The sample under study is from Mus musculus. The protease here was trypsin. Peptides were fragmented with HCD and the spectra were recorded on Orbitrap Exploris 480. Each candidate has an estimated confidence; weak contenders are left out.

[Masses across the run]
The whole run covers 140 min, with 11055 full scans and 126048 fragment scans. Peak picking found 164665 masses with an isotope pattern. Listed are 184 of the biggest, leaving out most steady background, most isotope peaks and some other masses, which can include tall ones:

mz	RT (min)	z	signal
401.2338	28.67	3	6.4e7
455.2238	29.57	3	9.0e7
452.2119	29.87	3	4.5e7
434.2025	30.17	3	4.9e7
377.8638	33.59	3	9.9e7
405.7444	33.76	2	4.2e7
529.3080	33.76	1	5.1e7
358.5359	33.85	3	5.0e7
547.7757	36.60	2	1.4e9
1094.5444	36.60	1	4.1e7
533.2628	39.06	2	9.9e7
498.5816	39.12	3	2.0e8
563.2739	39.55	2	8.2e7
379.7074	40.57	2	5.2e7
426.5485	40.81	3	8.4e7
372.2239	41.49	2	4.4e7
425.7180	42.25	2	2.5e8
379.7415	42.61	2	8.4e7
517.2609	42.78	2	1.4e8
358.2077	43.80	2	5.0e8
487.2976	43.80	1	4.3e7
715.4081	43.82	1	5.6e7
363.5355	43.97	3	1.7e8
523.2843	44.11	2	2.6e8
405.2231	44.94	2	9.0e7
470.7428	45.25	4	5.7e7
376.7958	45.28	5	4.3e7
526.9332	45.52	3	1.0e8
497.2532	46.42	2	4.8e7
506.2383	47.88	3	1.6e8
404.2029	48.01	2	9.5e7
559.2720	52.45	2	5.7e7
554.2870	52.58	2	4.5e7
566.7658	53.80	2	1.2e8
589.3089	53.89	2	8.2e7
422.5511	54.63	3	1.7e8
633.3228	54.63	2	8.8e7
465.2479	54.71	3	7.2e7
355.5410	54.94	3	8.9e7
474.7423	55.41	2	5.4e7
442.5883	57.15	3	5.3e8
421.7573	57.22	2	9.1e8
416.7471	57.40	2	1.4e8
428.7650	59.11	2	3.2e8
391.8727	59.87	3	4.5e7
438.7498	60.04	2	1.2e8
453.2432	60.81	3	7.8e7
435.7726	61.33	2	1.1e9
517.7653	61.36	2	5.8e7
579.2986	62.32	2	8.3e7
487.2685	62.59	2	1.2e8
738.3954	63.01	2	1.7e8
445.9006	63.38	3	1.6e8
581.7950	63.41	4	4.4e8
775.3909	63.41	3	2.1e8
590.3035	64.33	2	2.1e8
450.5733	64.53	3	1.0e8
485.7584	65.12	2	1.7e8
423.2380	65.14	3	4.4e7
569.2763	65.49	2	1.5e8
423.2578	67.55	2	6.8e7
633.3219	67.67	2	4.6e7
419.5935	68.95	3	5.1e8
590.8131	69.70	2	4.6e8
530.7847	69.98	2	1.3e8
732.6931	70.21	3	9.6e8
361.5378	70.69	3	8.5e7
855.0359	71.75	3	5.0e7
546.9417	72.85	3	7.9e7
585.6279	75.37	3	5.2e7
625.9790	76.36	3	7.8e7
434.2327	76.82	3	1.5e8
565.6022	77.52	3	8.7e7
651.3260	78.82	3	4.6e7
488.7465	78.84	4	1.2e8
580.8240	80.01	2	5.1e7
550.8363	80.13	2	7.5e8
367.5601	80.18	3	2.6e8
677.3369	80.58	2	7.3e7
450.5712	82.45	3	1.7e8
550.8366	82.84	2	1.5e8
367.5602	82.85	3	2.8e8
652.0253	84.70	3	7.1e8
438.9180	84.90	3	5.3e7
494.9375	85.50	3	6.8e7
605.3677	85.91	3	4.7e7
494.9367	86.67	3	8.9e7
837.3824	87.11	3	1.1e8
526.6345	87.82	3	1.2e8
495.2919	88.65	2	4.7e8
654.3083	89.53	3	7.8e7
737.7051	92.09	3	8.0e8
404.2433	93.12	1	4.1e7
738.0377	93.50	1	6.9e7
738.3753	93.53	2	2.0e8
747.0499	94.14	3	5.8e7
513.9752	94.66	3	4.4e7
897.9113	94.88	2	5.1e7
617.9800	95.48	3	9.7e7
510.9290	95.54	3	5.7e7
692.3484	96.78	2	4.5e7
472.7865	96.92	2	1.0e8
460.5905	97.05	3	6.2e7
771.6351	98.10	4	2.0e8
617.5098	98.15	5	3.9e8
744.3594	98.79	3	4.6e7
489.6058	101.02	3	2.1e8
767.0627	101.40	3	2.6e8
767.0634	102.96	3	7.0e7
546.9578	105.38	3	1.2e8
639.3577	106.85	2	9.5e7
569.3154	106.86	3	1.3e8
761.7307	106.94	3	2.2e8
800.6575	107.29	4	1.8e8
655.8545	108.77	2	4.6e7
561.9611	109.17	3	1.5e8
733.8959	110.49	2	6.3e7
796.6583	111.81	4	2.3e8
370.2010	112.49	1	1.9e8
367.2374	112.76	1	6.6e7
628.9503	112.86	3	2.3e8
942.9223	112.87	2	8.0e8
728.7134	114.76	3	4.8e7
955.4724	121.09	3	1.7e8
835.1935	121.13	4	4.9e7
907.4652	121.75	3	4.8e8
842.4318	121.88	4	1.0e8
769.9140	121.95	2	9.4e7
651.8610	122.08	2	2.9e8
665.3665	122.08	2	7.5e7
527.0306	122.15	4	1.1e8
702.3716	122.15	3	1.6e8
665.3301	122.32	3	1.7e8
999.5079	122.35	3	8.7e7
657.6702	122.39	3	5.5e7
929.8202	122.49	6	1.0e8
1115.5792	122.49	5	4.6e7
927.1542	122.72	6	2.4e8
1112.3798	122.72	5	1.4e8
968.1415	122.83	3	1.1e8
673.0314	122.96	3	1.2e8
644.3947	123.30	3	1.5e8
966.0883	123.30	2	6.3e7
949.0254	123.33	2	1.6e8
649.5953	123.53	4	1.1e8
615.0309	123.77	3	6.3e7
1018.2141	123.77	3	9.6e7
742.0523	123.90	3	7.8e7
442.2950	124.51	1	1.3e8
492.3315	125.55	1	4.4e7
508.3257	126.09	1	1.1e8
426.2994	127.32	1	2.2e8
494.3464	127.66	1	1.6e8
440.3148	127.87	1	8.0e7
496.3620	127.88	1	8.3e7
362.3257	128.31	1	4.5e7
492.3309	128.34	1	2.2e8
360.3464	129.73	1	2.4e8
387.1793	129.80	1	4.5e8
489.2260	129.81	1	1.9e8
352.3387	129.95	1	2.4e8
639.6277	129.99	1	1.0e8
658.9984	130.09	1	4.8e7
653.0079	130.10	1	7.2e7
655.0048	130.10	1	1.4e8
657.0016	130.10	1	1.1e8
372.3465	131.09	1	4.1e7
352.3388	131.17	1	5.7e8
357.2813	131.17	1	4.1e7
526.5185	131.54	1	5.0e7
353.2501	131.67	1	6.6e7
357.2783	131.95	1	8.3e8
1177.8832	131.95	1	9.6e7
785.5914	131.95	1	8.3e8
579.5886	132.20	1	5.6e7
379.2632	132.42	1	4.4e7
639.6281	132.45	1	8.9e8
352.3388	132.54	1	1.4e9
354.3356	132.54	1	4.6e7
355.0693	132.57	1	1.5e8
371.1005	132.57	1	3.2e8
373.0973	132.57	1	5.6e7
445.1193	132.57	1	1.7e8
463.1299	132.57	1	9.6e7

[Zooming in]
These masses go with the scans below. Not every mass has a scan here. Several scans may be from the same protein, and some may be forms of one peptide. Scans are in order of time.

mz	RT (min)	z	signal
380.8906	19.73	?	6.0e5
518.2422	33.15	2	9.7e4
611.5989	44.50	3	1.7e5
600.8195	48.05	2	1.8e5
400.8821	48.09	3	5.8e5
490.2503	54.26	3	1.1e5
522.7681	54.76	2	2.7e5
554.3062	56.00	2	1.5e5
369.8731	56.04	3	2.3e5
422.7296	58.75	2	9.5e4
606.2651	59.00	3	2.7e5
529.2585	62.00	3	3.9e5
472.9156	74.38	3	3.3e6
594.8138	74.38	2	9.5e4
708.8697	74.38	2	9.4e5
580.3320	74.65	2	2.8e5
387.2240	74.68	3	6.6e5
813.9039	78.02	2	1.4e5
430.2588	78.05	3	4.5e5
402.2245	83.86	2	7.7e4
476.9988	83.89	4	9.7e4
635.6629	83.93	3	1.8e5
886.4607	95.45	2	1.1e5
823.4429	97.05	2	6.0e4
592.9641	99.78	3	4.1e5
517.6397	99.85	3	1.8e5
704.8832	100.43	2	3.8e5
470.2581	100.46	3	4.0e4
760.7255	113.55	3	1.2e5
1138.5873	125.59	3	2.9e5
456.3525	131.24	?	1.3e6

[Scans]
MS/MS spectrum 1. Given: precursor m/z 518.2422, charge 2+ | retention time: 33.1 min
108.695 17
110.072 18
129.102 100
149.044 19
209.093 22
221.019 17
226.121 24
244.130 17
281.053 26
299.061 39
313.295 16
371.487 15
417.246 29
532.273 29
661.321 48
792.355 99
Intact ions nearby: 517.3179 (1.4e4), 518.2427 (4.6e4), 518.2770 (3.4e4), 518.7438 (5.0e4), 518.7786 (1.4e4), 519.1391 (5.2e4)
Ions assigned: 417.25 [y_3] | 532.27 [y_4] | 661.32 [y_5] | 792.36 [y_6] | 244.13 [b_2] | 226.12 [b_2-H2O]
Candidate: DKMEDIER
Assignment confidence: firm, 99%

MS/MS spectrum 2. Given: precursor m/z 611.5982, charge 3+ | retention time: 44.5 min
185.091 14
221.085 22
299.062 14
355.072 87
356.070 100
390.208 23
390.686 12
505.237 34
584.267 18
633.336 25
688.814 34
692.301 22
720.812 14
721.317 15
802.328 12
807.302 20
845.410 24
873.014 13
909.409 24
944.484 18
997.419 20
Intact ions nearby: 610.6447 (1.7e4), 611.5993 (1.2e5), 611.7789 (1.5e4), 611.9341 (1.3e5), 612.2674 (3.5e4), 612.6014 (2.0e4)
Ions assigned: 390.21 [y_3] | 505.24 [y_4] | 633.34 [y_5] | 390.69 [y_6++] | 909.41 [y_7] | 692.30 [y_11++] | 720.81 [y_12++] | 802.33 [y_13++] | 845.41 [y_7-CH4SO] | 944.48 [y_8-CH4SO] | 688.81 [y_12-CH4SO++] | 807.30 [b_7-H2O] | 721.32 [y_12++ iso1]
Candidate: QTYGDMEVEM(ox)KDTNR
Assignment confidence: firm, 98%

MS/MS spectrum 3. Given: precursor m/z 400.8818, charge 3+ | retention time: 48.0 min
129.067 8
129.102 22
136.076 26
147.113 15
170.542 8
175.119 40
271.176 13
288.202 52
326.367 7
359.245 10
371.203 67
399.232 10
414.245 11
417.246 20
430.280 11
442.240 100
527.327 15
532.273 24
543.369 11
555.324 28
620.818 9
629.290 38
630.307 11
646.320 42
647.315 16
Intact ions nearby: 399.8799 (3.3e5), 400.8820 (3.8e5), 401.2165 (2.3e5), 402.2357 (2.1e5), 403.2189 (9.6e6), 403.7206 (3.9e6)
Ions assigned: 175.12 [y_1] | 288.20 [y_2] | 417.25 [y_3] | 532.27 [y_4] | 646.32 [y_5] | 371.20 [b_3] | 442.24 [b_4] | 555.32 [b_5] | 271.18 [y_2-NH3] | 399.23 [y_3-H2O] | 629.29 [y_5-NH3] | 414.25 [a_4] | 527.33 [a_5]
Candidate: RVDALNDEIR
Assignment confidence: firm, 99%

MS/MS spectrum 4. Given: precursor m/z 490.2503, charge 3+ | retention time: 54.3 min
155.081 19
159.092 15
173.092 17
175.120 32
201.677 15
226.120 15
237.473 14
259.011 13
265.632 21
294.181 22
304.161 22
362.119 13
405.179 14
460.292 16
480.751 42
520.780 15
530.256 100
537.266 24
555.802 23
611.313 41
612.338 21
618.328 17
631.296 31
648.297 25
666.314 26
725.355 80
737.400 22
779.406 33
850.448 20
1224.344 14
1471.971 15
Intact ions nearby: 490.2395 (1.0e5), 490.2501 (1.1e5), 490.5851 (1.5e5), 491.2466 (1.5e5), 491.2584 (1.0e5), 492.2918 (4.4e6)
Ions assigned: 175.12 [y_1] | 304.16 [y_2] | 530.26 [y_4] | 265.63 [y_4++] | 611.31 [b_5] | 725.36 [b_6]
Candidate: REPIDNLTPEER
Assignment confidence: firm, 99%

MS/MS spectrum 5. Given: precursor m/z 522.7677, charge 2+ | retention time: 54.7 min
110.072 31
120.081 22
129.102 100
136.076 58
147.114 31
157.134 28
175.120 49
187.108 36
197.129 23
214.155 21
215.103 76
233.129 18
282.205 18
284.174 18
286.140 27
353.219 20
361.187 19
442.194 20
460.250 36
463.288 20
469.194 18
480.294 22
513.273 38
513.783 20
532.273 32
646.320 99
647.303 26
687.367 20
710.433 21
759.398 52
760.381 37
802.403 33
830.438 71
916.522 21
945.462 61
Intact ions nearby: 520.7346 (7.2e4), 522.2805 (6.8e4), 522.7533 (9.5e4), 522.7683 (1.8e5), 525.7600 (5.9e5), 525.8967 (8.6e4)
Relative to scan 3, this peptide measures about 156.10 Da lighter. Recurring here: scan 3's y_1, y_4 and y_5. Moved by the same mass: that scan's b_3 to 215.10 (b_2 here), b_4 to 286.14 (b_3 here).
Ions assigned: 175.12 [y_1] | 532.27 [y_4] | 646.32 [y_5] | 759.40 [y_6] | 830.44 [y_7] | 945.46 [y_8] | 215.10 [b_2] | 286.14 [b_3] | 513.27 [b_5] | 187.11 [a_2]
Candidate: VDALNDEIR
Assignment confidence: firm, 99%

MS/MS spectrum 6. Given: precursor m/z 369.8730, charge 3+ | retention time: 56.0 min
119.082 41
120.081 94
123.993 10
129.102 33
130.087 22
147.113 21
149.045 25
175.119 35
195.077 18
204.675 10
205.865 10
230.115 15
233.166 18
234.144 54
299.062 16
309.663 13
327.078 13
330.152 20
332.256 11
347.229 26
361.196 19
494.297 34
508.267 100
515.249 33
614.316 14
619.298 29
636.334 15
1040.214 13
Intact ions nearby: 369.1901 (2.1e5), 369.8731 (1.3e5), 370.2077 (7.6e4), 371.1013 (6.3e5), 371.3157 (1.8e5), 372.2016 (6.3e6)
Ions assigned: 147.11 [y_1] | 234.14 [y_2] | 347.23 [y_3] | 494.30 [y_4] | 515.25 [b_5] | 614.32 [b_6] | 129.10 [y_1-H2O] | 130.09 [y_1-NH3] | 120.08 [Imm-F]
Candidate: KDVDGVFLSK
Assignment confidence: firm, 99%

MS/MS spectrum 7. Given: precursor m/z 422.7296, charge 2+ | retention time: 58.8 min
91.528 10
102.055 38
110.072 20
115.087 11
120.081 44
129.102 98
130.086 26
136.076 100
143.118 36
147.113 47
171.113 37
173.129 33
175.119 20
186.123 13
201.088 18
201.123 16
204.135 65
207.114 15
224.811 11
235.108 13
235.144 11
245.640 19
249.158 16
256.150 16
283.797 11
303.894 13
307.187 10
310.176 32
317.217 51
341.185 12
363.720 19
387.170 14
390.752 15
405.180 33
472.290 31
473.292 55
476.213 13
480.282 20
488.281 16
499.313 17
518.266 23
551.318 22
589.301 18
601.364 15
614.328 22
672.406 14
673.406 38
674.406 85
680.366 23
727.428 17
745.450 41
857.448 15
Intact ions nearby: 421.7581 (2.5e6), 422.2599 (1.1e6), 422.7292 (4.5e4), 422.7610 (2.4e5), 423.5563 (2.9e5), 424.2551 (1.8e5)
Ions assigned: no ion series assigned
Candidate: unassigned
A peptide near this m/z would explain some peaks: M(ox)KEIAEAYLGK, 3+, precursor 423.56. Ions: 147.11 [y_1] | 204.14 [y_2] | 317.22 [y_3] | 405.18 [b_3] | 480.28 [y_4] | 518.27 [b_4] | 551.32 [y_5] | 589.30 [b_5] | 680.37 [y_6]

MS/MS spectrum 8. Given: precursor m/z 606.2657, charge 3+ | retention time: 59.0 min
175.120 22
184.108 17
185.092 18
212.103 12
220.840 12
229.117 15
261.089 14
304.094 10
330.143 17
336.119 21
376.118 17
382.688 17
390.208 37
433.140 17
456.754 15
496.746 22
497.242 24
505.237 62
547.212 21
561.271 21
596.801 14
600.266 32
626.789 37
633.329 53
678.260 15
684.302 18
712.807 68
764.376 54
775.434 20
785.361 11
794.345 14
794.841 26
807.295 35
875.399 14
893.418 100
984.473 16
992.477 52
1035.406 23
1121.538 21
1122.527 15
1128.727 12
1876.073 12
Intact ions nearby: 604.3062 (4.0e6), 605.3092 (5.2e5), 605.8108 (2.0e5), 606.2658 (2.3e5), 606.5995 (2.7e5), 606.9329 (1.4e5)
Relative to scan 2, the neutral mass is about 16.00 Da lighter. The peaks in common include that scan's y_3, y_4 and y_5. Shifted by that mass, divided by the ion's charge: scan 2's y_6++ to 382.69, y_7 to 893.42, y_11++ to 684.30, y_12++ to 712.81, y_13++ to 794.35.
Ions assigned: 175.12 [y_1] | 390.21 [y_3] | 505.24 [y_4] | 633.33 [y_5] | 764.38 [y_6] | 382.69 [y_6++] | 893.42 [y_7] | 992.48 [y_8] | 496.75 [y_8++] | 1121.54 [y_9] | 561.27 [y_9++] | 626.79 [y_10++] | 684.30 [y_11++] | 712.81 [y_12++] | 794.35 [y_13++] | 875.40 [y_7-H2O] | 212.10 [b_2-H2O] | 547.21 [b_5-H2O] | 678.26 [b_6-H2O] | 807.30 [b_7-H2O] | 1035.41 [b_9-H2O] | 600.27 [p-H2O+++] | 229.12 [internal-EV] | 261.09 [internal-ME] | 304.09 [internal-GDM] | 336.12 [internal-YGD] | 376.12 [internal-DME] | 433.14 [internal-GDME] | 794.84 [y_13++ iso1]
Candidate: QTYGDMEVEMKDTNR
Assignment confidence: firm, 99%

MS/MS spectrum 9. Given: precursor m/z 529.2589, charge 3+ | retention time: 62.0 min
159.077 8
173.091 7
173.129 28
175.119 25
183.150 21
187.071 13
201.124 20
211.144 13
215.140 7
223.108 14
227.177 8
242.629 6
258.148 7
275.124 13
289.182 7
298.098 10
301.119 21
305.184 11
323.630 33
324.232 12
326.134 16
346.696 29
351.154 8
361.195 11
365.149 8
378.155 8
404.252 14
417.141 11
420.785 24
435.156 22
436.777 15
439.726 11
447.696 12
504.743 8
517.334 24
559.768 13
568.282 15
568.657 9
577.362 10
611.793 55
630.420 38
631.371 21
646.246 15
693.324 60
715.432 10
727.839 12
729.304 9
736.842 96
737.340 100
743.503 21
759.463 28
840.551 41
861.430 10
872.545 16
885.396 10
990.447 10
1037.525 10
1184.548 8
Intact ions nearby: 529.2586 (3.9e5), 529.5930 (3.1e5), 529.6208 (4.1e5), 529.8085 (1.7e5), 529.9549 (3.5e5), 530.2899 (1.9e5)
Ions assigned: 175.12 [y_1] | 577.36 [y_4] | 289.18 [y_4++] | 346.70 [y_5++] | 439.73 [y_7++] | 568.28 [y_9++] | 611.79 [y_10++] | 693.32 [y_11++] | 736.84 [y_12++] | 201.12 [b_2] | 861.43 [y_7-NH3] | 990.45 [y_8-NH3] | 559.77 [y_9-NH3++] | 727.84 [y_12-H2O++] | 173.13 [a_2] | 737.34 [y_12++ iso1]
Candidate: ISYSQEADDRVFR
Assignment confidence: firm, 99%

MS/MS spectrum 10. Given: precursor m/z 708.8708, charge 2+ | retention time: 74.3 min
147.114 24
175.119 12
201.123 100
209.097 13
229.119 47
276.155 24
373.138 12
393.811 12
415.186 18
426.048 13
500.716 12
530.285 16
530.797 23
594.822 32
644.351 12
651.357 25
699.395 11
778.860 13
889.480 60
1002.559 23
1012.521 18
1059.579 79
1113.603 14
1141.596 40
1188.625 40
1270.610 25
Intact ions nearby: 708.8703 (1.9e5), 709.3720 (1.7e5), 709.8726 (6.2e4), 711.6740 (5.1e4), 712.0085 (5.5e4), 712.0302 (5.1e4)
Ions assigned: 147.11 [y_1] | 276.16 [y_2] | 889.48 [y_7] | 1002.56 [y_8] | 1059.58 [y_9] | 530.29 [y_9++] | 1188.63 [y_10] | 594.82 [y_10++] | 651.36 [y_11++] | 229.12 [b_2] | 415.19 [b_4] | 1141.60 [b_10] | 1270.61 [b_11] | 201.12 [a_2]
Candidate: DLEGLSQRLEEK
Assignment confidence: firm, 99%

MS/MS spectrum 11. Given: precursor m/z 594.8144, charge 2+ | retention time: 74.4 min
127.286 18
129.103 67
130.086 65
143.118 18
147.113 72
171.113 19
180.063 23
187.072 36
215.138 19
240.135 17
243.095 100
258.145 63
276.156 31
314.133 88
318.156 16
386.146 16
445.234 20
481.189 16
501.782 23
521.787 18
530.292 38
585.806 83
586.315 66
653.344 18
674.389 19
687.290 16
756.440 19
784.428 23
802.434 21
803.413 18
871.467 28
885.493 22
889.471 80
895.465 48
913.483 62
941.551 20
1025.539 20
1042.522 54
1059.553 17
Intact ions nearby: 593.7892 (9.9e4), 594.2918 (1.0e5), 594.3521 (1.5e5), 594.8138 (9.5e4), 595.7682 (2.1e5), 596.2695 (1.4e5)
Against scan 10, this peptide measures about 228.11 Da lighter. The two peak together, so the shorter may have broken off the longer in the ion source. Shared peaks include that scan's y_1, y_2, y_7 and y_9++. Moved by the same mass: scan 10's b_4 to 187.07 (b_2 here), b_10 to 913.48 (b_8 here).
Ions assigned: 147.11 [y_1] | 276.16 [y_2] | 674.39 [y_5] | 802.43 [y_6] | 889.47 [y_7] | 445.23 [y_7++] | 501.78 [y_8++] | 530.29 [y_9++] | 187.07 [b_2] | 784.43 [b_7] | 913.48 [b_8] | 1042.52 [b_9] | 129.10 [y_1-H2O] | 130.09 [y_1-NH3] | 258.15 [y_2-H2O] | 871.47 [y_7-H2O] | 521.79 [y_9-NH3++] | 653.34 [b_6-H2O] | 895.47 [b_8-H2O] | 756.44 [a_7] | 585.81 [p-H2O++] | 143.12 [internal-GL-CO] | 171.11 [internal-GL]
Candidate: EGLSQRLEEK
Assignment confidence: firm, 99%

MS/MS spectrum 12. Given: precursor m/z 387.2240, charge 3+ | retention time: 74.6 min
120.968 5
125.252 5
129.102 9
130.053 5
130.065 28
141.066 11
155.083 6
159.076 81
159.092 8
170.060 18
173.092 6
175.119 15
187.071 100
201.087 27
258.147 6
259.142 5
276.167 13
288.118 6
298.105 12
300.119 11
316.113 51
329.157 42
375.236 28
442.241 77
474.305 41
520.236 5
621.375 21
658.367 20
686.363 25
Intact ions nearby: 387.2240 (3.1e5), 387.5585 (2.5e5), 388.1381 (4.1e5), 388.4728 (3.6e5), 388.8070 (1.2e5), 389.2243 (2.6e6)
Ions assigned: 175.12 [y_1] | 276.17 [y_2] | 375.24 [y_3] | 474.31 [y_4] | 621.38 [y_5] | 329.16 [b_3] | 442.24 [b_4] | 686.36 [b_6] | 259.14 [y_2-NH3] | 658.37 [a_6]
Candidate: RGDLPFVVTR
Assignment confidence: firm, 99%

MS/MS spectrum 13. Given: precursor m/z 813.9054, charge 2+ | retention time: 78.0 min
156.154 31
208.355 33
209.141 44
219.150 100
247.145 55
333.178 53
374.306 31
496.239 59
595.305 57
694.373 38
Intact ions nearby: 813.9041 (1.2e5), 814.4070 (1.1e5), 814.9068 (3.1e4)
Ions assigned: 333.18 [y_3] | 496.24 [y_4] | 595.31 [y_5] | 694.37 [y_6] | 247.15 [b_2] | 219.15 [a_2]
Candidate: VFETDNNIVVYKGE
Assignment confidence: good, 90%

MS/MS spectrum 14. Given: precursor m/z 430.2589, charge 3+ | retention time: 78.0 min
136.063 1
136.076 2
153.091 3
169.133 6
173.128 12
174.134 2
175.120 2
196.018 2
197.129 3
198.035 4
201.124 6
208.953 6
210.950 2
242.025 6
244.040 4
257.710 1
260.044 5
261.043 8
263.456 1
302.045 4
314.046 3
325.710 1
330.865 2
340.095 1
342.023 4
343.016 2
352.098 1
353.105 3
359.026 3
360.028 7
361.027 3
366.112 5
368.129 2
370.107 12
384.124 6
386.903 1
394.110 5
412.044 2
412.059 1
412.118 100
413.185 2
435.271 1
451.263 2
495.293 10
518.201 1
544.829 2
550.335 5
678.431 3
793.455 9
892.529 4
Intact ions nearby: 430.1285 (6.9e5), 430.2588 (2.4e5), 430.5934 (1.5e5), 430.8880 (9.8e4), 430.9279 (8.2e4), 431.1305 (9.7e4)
Ions assigned: 175.12 [y_1] | 451.26 [y_3] | 550.34 [y_4] | 678.43 [y_5] | 793.46 [y_6] | 892.53 [y_7] | 495.29 [y_8++] | 544.83 [y_9++] | 201.12 [b_2] | 173.13 [a_2] | 136.08 [Imm-Y] | 174.13 [a_2 iso1]
Candidate: SLVPVDKVIYR
Assignment confidence: firm, 99%

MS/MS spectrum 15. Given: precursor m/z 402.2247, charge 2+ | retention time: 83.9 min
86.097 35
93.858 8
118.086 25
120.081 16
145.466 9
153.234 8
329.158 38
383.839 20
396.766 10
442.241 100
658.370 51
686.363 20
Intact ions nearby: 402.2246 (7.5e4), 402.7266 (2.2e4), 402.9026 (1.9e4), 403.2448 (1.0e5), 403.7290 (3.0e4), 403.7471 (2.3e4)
Relative to scan 12, this peptide measures about 356.22 Da lighter. Shared peaks include that scan's b_3, b_4 and b_6. Shifted by that mass: scan 12's y_4 to 118.09 (y_1 here).
Ions assigned: 118.09 [y_1] | 329.16 [b_3] | 442.24 [b_4] | 686.36 [b_6] | 658.37 [a_6] | 86.10 [Imm-L/I] | 120.08 [Imm-F]
Candidate: RGDLPFV
Assignment confidence: good, 95%

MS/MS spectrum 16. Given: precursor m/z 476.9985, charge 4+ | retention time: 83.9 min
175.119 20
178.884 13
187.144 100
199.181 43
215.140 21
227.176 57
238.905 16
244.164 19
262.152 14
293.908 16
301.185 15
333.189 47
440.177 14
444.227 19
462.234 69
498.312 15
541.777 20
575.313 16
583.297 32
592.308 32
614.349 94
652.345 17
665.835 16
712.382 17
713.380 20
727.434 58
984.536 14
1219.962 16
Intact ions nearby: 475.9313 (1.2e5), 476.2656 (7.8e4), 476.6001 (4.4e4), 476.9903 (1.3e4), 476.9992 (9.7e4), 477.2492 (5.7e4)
Ions assigned: 175.12 [y_1] | 262.15 [y_2] | 333.19 [y_3] | 462.23 [y_4] | 575.31 [y_5] | 541.78 [b_9++] | 592.31 [b_10++] | 665.84 [b_11++] | 444.23 [b_11+++] | 583.30 [b_10-H2O++] | 713.38 [b_12-H2O++]
Candidate: KDLDPEREVTFLEASR
Assignment confidence: good, 90%

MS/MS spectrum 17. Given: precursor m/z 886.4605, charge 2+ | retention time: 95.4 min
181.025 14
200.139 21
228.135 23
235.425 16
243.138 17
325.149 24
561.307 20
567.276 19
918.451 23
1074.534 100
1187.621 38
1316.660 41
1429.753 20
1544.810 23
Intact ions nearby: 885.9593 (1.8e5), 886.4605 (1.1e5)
Ions assigned: 1074.53 [y_9] | 1187.62 [y_10] | 1316.66 [y_11] | 1544.81 [y_13] | 228.14 [b_2] | 567.28 [b_5-H2O] | 200.14 [a_2]
Candidate: NLLDELASREQEVQK
Assignment confidence: good, 90%

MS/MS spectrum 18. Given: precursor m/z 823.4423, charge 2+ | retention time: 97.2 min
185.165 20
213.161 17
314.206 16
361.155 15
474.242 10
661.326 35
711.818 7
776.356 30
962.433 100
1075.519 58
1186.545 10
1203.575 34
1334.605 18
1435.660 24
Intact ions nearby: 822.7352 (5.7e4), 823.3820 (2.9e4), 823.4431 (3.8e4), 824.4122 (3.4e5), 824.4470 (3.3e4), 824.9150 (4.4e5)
Ions assigned: 661.33 [y_6] | 776.36 [y_7] | 962.43 [y_8] | 1075.52 [y_9] | 1203.58 [y_10] | 1186.55 [y_10-NH3]
Candidate: TVKLQIWDTAGQER isolated at M+1
Assignment confidence: good, 90%

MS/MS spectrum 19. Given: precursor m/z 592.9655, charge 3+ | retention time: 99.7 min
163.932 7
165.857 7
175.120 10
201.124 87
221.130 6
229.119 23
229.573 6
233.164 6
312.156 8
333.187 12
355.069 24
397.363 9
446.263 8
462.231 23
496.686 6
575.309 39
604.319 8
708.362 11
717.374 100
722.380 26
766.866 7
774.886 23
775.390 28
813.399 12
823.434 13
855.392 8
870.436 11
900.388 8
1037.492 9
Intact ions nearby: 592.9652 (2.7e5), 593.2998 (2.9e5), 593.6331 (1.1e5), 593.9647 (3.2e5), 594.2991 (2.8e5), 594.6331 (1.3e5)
Compared with scan 16, the neutral mass is about 128.09 Da lighter. The peaks in common include that scan's y_1, y_3, y_4 and y_5.
Ions assigned: 175.12 [y_1] | 333.19 [y_3] | 462.23 [y_4] | 575.31 [y_5] | 722.38 [y_6] | 823.43 [y_7] | 604.32 [y_10++] | 717.37 [y_12++] | 774.89 [y_13++] | 229.12 [b_2] | 855.39 [b_7] | 708.36 [y_12-H2O++] | 1037.49 [b_9-H2O] | 201.12 [a_2] | 775.39 [y_13++ iso1]
Candidate: DLDPEREVTFLEASR
Assignment confidence: firm, 99%

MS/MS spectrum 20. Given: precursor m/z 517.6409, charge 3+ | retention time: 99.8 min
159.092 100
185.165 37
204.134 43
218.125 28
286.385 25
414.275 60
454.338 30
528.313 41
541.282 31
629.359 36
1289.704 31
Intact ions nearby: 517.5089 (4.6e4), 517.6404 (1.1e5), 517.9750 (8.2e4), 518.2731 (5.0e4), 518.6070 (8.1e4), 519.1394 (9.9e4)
Ions assigned: 204.13 [y_2] | 414.28 [y_4] | 528.31 [y_5] | 629.36 [y_6] | 454.34 [b_4] | 185.17 [a_2] | 159.09 [Imm-W]
Candidate: VLKIPANWTNPLGK
Assignment confidence: good, 90%

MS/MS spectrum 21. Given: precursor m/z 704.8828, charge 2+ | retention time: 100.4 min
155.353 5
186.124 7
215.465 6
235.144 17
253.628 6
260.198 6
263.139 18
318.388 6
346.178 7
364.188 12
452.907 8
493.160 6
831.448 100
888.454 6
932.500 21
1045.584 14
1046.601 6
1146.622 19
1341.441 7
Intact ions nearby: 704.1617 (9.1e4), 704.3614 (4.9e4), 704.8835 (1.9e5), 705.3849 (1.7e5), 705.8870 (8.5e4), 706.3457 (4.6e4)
Ions assigned: 831.45 [y_7] | 932.50 [y_8] | 1045.58 [y_9] | 1146.62 [y_10] | 263.14 [b_2] | 364.19 [b_3] | 346.18 [b_3-H2O] | 235.14 [a_2]
Candidate: VYTLTPFLANNR
Assignment confidence: good, 90%

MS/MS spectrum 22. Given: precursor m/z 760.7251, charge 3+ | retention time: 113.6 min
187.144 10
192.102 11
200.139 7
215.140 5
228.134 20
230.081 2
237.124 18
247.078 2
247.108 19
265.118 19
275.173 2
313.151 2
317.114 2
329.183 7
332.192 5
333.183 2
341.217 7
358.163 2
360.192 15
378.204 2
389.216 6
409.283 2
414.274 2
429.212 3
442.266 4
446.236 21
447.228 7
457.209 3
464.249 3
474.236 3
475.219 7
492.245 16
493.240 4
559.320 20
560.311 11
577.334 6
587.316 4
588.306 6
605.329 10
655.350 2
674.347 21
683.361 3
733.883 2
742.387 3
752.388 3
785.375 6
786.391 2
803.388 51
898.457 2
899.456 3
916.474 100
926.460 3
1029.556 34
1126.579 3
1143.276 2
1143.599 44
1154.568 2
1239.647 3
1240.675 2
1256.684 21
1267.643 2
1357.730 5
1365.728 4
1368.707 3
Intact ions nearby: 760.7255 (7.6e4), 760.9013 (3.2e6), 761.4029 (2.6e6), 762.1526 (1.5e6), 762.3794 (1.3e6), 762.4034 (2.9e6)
Ions assigned: 655.35 [y_5] | 742.39 [y_6] | 1365.73 [y_13] | 683.36 [y_13++] | 733.88 [y_14++] | 215.14 [b_2] | 378.20 [b_3] | 1239.65 [b_12] | 674.35 [y_13-H2O++] | 360.19 [b_3-H2O] | 475.22 [b_4-H2O] | 588.31 [b_5-H2O] | 187.14 [a_2]
Candidate: TLYDIAHTPGVAADLSHIETR
Assignment confidence: good, 85%

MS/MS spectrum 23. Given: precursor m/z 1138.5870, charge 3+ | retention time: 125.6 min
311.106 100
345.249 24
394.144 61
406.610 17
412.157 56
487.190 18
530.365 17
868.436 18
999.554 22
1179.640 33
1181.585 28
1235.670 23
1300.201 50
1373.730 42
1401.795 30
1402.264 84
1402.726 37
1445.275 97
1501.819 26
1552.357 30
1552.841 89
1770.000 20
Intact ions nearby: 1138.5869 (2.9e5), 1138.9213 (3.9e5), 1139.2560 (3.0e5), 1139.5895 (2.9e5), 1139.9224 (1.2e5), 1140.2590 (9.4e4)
Ions assigned: 345.25 [y_3] | 1770.00 [y_16] | 999.55 [y_18++] | 1235.67 [y_22++] | 1445.28 [y_26++] | 1501.82 [y_27++] | 1552.36 [y_28++] | 311.11 [b_2] | 412.16 [b_3] | 394.14 [b_3-H2O]
Candidate: YM(ox)TISGFQIEETIDRETSGNLEQLLLAVVK
Assignment confidence: tentative, 60%

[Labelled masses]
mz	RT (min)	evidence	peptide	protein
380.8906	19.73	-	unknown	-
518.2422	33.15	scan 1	DKMEDIER	Smc3
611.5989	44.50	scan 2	QTYGDMEVEM(ox)KDTNR	Ptprc
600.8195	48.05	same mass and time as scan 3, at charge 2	RVDALNDEIR	Smc3
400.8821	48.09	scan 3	RVDALNDEIR	Smc3
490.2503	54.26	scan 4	REPIDNLTPEER	Rbm39
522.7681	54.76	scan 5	VDALNDEIR	Smc3
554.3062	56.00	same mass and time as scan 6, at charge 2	KDVDGVFLSK	-
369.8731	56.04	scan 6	KDVDGVFLSK	-
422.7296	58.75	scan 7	unknown	-
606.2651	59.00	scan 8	QTYGDMEVEMKDTNR	Ptprc
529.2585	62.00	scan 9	ISYSQEADDRVFR	Agps
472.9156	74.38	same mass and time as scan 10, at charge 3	DLEGLSQRLEEK	Myh9
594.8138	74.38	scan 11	EGLSQRLEEK	Myh9
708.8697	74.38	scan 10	DLEGLSQRLEEK	Myh9
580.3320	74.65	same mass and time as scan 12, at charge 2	RGDLPFVVTR	Myh9
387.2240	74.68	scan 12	RGDLPFVVTR	Myh9
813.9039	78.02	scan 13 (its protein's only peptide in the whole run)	VFETDNNIVVYKGE	Pts (rests on one peptide)
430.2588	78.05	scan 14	SLVPVDKVIYR	Sp100 (or a close relative)
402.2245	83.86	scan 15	RGDLPFV	Myh9
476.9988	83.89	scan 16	KDLDPEREVTFLEASR	Rab4b
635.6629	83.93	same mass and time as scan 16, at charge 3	KDLDPEREVTFLEASR	Rab4b
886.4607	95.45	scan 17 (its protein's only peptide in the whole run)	NLLDELASREQEVQK	Ppl (rests on one peptide)
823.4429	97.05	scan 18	TVKLQIWDTAGQER isolated at M+1	Rab4b
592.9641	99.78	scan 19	DLDPEREVTFLEASR	Rab4b
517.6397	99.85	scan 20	VLKIPANWTNPLGK	Tpp2
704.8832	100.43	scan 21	VYTLTPFLANNR	Arrb1
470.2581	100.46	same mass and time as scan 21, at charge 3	VYTLTPFLANNR	Arrb1
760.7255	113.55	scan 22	TLYDIAHTPGVAADLSHIETR	Mdh2
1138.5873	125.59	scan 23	YM(ox)TISGFQIEETIDRETSGNLEQLLLAVVK (uncertain)	Anxa5, if the peptide is right
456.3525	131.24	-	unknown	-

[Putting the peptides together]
- Scans 1, 3 and 5: 3 peptides of Structural maintenance of chromosomes protein 3 (Smc3, Q9CW03). These scans cover residues 265-272 and 796-805 of its 1217 residues.
- Scans 10, 11, 12 and 15: 4 peptides of Myosin-9 (Myh9, Q8VDD5). These scans cover residues 1393-1404 and 1923-1932 of its 1960 residues.
- Scans 16, 18 and 19: 3 peptides of Ras-related protein Rab-4B (Rab4b, Q91ZR1). These scans cover residues 56-69 and 123-138 of its 213 residues.